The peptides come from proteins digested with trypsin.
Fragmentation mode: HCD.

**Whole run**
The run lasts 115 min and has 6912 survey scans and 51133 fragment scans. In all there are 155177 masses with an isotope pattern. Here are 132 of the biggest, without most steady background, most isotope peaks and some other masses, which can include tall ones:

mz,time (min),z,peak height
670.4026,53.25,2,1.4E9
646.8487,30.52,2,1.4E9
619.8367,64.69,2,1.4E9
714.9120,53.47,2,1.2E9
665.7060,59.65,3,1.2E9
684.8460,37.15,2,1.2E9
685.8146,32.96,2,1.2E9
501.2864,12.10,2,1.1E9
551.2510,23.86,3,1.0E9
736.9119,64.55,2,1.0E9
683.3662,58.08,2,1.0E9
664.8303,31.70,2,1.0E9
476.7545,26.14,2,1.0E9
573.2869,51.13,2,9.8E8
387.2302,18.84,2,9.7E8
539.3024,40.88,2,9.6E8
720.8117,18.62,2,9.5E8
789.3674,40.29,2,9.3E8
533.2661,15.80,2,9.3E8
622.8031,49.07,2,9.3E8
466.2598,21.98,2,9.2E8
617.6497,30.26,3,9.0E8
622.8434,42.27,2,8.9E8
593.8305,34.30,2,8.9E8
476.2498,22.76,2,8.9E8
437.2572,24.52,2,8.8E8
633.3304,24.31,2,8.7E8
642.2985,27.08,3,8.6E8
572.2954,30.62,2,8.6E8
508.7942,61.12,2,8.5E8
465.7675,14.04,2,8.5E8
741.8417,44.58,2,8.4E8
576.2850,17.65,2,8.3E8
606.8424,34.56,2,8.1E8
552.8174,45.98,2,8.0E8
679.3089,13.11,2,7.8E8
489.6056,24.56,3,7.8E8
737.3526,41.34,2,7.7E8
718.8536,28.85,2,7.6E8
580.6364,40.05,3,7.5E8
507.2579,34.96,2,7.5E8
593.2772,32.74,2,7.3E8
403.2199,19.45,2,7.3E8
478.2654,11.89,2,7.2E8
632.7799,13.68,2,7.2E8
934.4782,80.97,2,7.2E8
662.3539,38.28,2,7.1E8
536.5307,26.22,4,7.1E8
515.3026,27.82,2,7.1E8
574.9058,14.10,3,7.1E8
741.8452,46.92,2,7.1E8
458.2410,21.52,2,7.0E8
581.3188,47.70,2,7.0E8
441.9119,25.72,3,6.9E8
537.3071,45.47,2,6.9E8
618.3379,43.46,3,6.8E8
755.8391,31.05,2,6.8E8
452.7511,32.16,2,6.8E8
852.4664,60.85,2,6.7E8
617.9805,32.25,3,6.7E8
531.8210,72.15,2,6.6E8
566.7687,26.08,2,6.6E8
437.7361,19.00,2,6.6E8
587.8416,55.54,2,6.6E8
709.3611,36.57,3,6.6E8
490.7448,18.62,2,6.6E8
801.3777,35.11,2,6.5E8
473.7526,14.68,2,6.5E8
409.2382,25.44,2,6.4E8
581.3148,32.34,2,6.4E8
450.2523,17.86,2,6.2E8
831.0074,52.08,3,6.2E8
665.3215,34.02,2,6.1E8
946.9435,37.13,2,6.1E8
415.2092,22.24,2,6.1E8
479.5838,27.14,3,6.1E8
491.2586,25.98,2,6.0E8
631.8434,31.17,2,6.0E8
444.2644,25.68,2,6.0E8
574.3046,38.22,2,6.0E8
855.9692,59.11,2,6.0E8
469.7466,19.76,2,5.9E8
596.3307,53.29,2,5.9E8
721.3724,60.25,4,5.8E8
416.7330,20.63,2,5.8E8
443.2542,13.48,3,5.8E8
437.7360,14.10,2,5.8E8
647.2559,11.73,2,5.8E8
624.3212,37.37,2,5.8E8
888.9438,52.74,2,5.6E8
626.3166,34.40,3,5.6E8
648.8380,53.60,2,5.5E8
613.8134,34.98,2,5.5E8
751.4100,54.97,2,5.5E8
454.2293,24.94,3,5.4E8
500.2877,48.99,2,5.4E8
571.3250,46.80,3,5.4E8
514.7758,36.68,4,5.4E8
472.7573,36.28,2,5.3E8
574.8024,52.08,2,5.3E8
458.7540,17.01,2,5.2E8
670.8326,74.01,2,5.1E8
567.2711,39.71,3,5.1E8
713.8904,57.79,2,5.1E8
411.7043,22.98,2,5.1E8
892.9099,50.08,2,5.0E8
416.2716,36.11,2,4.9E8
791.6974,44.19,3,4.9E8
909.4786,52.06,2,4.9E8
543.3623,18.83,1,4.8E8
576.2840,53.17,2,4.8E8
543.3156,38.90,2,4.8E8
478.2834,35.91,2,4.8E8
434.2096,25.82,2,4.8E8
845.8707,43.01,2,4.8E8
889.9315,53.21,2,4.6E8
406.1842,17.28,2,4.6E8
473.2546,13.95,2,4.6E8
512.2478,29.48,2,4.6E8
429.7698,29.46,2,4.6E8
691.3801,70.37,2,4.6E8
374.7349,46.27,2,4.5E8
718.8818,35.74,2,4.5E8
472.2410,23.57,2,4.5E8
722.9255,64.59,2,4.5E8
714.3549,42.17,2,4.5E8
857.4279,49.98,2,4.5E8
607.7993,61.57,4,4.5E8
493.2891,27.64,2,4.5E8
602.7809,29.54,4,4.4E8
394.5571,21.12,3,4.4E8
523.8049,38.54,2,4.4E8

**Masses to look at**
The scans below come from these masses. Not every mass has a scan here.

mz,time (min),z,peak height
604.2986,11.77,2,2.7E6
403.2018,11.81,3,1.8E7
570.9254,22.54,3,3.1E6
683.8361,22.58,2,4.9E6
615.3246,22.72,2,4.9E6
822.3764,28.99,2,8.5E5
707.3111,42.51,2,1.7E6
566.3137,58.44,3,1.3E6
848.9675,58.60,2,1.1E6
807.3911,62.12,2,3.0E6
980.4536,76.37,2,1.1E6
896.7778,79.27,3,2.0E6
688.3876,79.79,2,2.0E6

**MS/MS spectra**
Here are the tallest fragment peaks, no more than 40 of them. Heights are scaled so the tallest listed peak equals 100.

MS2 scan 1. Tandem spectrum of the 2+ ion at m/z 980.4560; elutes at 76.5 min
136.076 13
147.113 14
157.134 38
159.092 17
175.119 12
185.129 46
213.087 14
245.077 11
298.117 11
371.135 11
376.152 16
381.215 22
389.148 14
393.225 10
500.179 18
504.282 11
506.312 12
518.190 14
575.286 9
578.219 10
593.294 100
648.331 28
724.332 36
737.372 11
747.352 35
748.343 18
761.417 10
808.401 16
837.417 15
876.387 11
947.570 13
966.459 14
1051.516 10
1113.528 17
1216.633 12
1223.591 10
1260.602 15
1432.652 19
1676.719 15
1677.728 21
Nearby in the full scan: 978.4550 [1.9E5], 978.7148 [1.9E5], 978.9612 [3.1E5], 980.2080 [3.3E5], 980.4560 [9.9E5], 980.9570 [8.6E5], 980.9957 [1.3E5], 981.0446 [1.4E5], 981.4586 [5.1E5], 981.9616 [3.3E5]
Assignments: {"y1 +K": 147.113, "y3 +YA": 381.215, "y5 +PD": 593.294, "y6 +M": 724.332, "y7 +I": 837.417, "y8 +E": 966.459, "y9 +F": 1113.528, "y10 +F": 1260.602, "y12 +GD": 1432.652, "y14 +DE": 1676.719, "b2 +AL": 185.129, "y5-18": 575.286, "a2": 157.134, "int PD": 213.087, "int DE": 245.077, "int PDY": 376.152, "imm. Y": 136.076, "y14 iso1": 1677.728}
Candidates, best first: {"ALVDEGDFFEIMPDYAK": 0.99}

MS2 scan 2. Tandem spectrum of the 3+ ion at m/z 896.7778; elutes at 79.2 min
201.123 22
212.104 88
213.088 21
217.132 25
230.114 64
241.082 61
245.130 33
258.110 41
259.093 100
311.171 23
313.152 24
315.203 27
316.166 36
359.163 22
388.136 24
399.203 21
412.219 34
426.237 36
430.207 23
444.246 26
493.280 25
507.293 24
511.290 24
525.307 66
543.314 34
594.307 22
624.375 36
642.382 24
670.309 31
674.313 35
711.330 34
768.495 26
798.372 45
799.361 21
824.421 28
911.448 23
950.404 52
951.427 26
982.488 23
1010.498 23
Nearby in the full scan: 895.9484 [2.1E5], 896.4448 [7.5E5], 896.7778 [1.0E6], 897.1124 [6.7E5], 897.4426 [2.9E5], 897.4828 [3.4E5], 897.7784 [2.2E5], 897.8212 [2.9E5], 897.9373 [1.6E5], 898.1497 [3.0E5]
Assignments: {"y8": 950.404, "b3 +GTA": 230.114, "b5 +IT": 444.246, "b6 +V": 543.314, "b7 +V": 642.382, "y2-18": 259.093, "y3-18": 388.136, "b3-18": 212.104, "b5-18": 426.237, "b6-18": 525.307, "b7-18": 624.375, "int TV": 201.123, "int PF-28": 217.132, "int PF": 245.130, "int EQ": 258.110, "int PFA": 316.166, "int ANPF": 430.207, "int PFATQE": 674.313}
Candidates, best first: {"GTAITVVSPADGLEQIANPFATQEEE via the M+1 peak": 0.60, "other": 0.40}

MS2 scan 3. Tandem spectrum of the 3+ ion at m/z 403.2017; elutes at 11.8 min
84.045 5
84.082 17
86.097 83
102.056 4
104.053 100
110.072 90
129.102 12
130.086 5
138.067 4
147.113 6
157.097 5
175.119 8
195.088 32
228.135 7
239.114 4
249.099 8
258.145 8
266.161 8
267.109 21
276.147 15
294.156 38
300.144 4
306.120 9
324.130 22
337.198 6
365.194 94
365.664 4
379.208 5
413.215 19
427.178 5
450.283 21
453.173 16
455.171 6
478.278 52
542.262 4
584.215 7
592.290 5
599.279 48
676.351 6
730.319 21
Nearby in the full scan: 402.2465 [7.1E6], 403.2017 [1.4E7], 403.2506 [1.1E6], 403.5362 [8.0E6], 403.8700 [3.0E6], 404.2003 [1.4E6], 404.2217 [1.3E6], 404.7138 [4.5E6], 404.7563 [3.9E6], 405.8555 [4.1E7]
Assignments: {"y1 +K": 147.113, "y3 +HE": 413.215, "y4 +E": 542.262, "y5 +G": 599.279, "y5^2+": 300.144, "y6 +M": 730.319, "y6^2+": 365.664, "b2 +HG": 195.088, "b3 +V": 294.156, "b4 +A": 365.194, "b5 +L": 478.278, "y1-18": 129.102, "y1-17": 130.086, "y2-18": 258.145, "b3-18": 276.147, "a3": 266.161, "a4": 337.198, "a5": 450.283, "int GV": 157.097, "int GVA": 228.135, "int EH-28": 239.114, "int EH-18": 249.099, "int EH": 267.109, "int GEH-18": 306.120, "int GEH": 324.130, "int GEHE": 453.173, "int MGEH": 455.171, "imm. E-18": 84.045, "imm. K-17": 84.082, "imm. L/I": 86.097, "imm. E": 102.056, "imm. M": 104.053, "imm. H": 110.072}
Candidates, best first: {"HGVALMGEHEK": 0.99}

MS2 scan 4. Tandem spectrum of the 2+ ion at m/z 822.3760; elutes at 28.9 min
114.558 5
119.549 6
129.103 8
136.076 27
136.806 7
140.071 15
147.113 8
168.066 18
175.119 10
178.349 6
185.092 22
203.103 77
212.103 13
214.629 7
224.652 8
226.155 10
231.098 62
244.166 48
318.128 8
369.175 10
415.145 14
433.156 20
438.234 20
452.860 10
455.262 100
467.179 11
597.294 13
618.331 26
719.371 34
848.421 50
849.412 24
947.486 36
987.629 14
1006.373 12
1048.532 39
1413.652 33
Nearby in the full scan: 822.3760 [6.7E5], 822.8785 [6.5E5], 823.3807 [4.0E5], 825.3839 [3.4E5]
Assignments: {"y1 +K": 147.113, "y2 +P": 244.166, "y4 +PN": 455.262, "y5 +Y": 618.331, "y6 +T": 719.371, "y7 +E": 848.421, "y8 +V": 947.486, "y9 +T": 1048.532, "y12 +SDY": 1413.652, "b2 +TE": 231.098, "b3 +S": 318.128, "b4 +D": 433.156, "y1-18": 129.103, "y2-18": 226.155, "y4-17": 438.234, "y10-18^2+": 597.294, "b4-18": 415.145, "a2": 203.103, "int PN": 212.103, "int SDYT": 467.179, "imm. Y": 136.076}
Candidates, best first: {"TESDYTVETYPNPK": 0.99}

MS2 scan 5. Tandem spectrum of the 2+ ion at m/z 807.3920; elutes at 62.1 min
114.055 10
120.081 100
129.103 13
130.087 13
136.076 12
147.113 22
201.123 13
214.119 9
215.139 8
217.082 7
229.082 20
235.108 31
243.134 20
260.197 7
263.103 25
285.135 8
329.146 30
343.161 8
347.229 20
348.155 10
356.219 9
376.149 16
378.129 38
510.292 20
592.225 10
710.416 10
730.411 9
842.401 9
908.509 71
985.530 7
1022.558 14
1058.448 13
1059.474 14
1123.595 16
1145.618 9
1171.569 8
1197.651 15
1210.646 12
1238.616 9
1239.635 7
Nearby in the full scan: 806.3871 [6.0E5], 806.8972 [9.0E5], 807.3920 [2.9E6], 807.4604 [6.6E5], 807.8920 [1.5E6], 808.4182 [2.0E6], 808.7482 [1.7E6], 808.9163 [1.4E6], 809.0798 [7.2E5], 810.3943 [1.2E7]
Assignments: {"y1 +K": 147.113, "y2 +I": 260.197, "y3 +S": 347.229, "y4 +Y": 510.292, "y6 +SL": 710.416, "y8 +PT": 908.509, "y9 +N": 1022.558, "y10 +T": 1123.595, "y11 +D": 1238.616, "b1 +(ac)-A": 114.055, "b2 +D": 229.082, "b3 +F": 376.149, "b5 +DT": 592.225, "y1-18": 129.103, "y1-17": 130.087, "a3": 348.155, "int SL": 201.123, "int DT": 217.082, "int DF-28": 235.108, "int DF": 263.103, "int DFD": 378.129, "imm. F": 120.081, "imm. Y": 136.076}
Candidates, best first: {"(ac)-ADFDTNPTSLYSIK": 0.99}

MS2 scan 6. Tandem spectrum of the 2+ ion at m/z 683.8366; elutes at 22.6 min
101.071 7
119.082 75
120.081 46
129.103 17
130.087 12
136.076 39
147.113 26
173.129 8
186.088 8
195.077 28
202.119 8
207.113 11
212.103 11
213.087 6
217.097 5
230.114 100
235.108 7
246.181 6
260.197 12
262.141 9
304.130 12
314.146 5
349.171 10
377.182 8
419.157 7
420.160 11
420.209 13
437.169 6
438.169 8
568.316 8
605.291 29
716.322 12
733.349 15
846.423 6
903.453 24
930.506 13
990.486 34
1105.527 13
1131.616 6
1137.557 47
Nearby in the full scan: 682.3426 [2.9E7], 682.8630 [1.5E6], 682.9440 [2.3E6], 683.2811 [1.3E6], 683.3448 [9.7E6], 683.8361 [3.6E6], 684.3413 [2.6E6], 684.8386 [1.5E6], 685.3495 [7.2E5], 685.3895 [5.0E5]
Assignments: {"y1 +K": 147.113, "y2 +D": 262.141, "y3 +S": 349.171, "y4 +A": 420.209, "y6 +GQ": 605.291, "y7 +Q": 733.349, "y9 +GL": 903.453, "y10 +S": 990.486, "y11 +F": 1137.557, "b2 +TQ": 230.114, "b3 +F": 377.182, "b11": 1105.527, "y1-18": 129.103, "y1-17": 130.087, "y7-17": 716.322, "b2-18": 212.103, "b2-17": 213.087, "a2": 202.119, "int QG": 186.088, "int FS-28": 207.113, "int FS-18": 217.097, "int FS": 235.108, "int QGQ": 314.146, "imm. Q": 101.071, "imm. F": 120.081}
Candidates, best first: {"TQFSGLQGQASDK": 0.99}

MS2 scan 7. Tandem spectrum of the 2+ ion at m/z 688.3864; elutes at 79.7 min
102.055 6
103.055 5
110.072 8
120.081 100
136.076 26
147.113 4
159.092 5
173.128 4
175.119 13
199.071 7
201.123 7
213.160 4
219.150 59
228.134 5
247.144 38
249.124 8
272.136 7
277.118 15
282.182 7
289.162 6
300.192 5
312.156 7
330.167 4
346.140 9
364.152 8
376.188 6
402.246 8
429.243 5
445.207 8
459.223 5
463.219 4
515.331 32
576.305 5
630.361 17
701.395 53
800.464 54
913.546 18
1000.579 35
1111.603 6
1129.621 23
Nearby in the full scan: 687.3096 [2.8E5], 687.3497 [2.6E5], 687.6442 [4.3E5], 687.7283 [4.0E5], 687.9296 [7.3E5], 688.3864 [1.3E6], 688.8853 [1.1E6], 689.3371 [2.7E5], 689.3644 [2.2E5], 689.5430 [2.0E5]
Assignments: {"y1 +R": 175.119, "y2 +N": 289.162, "y3 +L": 402.246, "y4 +L": 515.331, "y5 +D": 630.361, "y6 +A": 701.395, "y7 +V": 800.464, "y8 +L": 913.546, "y9 +S": 1000.579, "y10 +E": 1129.621, "b2 +VF": 247.144, "b3 +E": 376.188, "b4 +S": 463.219, "b5 +L": 576.305, "y2-17": 272.136, "y10-18": 1111.603, "b4-18": 445.207, "a2": 219.150, "int SL-28": 173.128, "int SL": 201.123, "int LV": 213.160, "int LN": 228.134, "int FE-28": 249.124, "int FE": 277.118, "int SLV-18": 282.182, "int SLV": 300.192, "int ESL-18": 312.156, "int ESL": 330.167, "int FES-18": 346.140, "int FES": 364.152, "imm. E": 102.055, "imm. F": 120.081}
Candidates, best first: {"VFESLVADLLNR": 0.99}

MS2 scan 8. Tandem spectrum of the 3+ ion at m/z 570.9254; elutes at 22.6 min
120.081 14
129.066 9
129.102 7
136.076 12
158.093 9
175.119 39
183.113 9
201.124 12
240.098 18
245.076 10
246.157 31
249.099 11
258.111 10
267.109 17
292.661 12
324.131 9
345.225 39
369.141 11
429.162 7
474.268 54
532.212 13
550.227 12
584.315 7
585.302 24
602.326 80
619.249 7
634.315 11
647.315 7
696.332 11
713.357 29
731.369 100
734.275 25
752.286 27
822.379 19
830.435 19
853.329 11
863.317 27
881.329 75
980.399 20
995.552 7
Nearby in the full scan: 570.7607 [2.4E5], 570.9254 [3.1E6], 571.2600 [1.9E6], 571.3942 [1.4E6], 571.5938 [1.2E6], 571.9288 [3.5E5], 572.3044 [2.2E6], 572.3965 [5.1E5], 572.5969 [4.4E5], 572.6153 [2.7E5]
Assignments: {"y1 +R": 175.119, "y2 +A": 246.157, "y3 +V": 345.225, "y4 +E": 474.268, "y5 +Q": 602.326, "y6 +E": 731.369, "y7 +V": 830.435, "b2 +EH": 267.109, "b3 +G": 324.131, "b5 +PE": 550.227, "b7 +SD": 752.286, "b8 +E": 881.329, "b9 +V": 980.399, "b11^2+ +EQ": 619.249, "y1-17": 158.093, "y5-18": 584.315, "y5-17": 585.302, "y5-18^2+": 292.661, "y6-18": 713.357, "b2-18": 249.099, "b5-18": 532.212, "b7-18": 734.275, "b8-18": 863.317, "a8": 853.329, "int EQ-18": 240.098, "int DE": 245.076, "int EQ": 258.111, "int PESD": 429.162}
Candidates, best first: {"EHGPESDEVEQEVAR": 0.99}

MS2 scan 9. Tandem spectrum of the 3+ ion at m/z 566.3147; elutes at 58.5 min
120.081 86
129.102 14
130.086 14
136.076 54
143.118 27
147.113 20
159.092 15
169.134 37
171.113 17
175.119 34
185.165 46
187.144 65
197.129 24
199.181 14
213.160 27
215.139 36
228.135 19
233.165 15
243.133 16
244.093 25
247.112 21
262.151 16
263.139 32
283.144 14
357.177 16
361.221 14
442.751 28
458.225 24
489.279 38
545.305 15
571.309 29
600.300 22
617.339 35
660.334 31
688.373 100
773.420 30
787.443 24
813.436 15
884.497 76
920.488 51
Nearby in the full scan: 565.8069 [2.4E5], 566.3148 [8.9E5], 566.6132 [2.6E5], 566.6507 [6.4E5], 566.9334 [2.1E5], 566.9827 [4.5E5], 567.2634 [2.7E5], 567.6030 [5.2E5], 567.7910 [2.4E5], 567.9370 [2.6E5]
Assignments: {"y1 +R": 175.119, "y2 +S": 262.151, "y3 +V": 361.221, "y4 +Q": 489.279, "y5 +Q": 617.339, "y6 +A": 688.373, "y7 +V": 787.443, "y8 +P": 884.497, "y8^2+": 442.751, "b2 +TI": 215.139, "b4 +EN": 458.225, "b5 +I": 571.309, "b7 +LE": 813.436, "b2-18": 197.129, "a2": 187.144, "int VA-28": 143.118, "int VA": 171.113, "int NI": 228.135, "int IE": 243.133, "int EN": 244.093, "int IEN": 357.177}
Candidates, best first: {"TIENILEPVAQQVSR": 0.99}

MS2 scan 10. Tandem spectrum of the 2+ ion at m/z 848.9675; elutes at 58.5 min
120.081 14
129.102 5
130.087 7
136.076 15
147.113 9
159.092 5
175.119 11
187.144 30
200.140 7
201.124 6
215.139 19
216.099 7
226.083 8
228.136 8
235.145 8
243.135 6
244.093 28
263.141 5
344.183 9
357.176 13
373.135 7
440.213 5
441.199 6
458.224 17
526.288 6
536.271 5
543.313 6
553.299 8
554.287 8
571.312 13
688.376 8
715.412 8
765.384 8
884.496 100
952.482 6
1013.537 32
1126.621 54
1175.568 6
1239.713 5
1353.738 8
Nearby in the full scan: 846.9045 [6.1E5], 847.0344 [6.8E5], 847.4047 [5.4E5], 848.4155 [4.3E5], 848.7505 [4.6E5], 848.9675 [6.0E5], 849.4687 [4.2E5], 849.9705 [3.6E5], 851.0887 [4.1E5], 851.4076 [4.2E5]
Same neutral mass as scan 9, at another charge and at about the same time. The peaks in common include that scan's b2, b4, b5, y1, y6 and y8.
Assignments: {"y1 +R": 175.119, "y6": 688.376, "y8 +PV": 884.496, "y9 +E": 1013.537, "y10 +L": 1126.621, "y11 +I": 1239.713, "y12 +N": 1353.738, "b2 +TI": 215.139, "b3 +E": 344.183, "b4 +N": 458.224, "b5 +I": 571.312, "b4-18": 440.213, "b4-17": 441.199, "b5-18": 553.299, "b5-17": 554.287, "a2": 187.144, "a5": 543.313, "int NI-28": 200.140, "int EN-28": 216.099, "int EN-18": 226.083, "int NI": 228.136, "int IE": 243.135, "int EN": 244.093, "int IEN": 357.176}
Candidates, best first: {"TIENILEPVAQQVSR": 0.99}

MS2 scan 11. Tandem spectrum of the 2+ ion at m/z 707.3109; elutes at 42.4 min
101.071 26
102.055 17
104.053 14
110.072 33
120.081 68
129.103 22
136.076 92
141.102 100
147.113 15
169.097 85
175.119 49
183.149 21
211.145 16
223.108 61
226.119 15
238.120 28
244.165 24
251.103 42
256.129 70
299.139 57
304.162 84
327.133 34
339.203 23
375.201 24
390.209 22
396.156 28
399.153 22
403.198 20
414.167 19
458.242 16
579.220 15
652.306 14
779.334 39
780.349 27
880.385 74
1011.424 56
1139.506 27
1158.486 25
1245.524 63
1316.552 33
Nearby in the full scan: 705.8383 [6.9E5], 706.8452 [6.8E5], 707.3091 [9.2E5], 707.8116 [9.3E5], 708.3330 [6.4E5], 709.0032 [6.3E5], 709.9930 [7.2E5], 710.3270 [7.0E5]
Assignments: {"y1 +R": 175.119, "y2 +E": 304.162, "y4 +C(cam)D": 579.220, "y6 +SI": 779.334, "y7 +T": 880.385, "y8 +M": 1011.424, "y9 +F": 1158.486, "y10 +S": 1245.524, "y11 +A": 1316.552, "b2 +PA": 169.097, "b3 +S": 256.129, "b4 +F": 403.198, "b3-18": 238.120, "a2": 141.102, "a4": 375.201, "imm. E": 102.055, "imm. M": 104.053, "imm. F": 120.081}
Candidates, best first: {"PASFMTSIC(cam)DER": 0.99}

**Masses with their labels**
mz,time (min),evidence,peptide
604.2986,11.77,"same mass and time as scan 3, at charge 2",HGVALMGEHEK
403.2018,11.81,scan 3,HGVALMGEHEK
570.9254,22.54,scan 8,EHGPESDEVEQEVAR
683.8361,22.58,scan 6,TQFSGLQGQASDK
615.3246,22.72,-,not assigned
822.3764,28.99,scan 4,TESDYTVETYPNPK
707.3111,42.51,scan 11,PASFMTSIC(cam)DER
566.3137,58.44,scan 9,TIENILEPVAQQVSR
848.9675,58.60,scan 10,TIENILEPVAQQVSR
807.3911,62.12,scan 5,(ac)-ADFDTNPTSLYSIK
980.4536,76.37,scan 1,ALVDEGDFFEIMPDYAK
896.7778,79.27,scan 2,GTAITVVSPADGLEQIANPFATQEEE via the M+1 peak (uncertain)
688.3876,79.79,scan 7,VFESLVADLLNR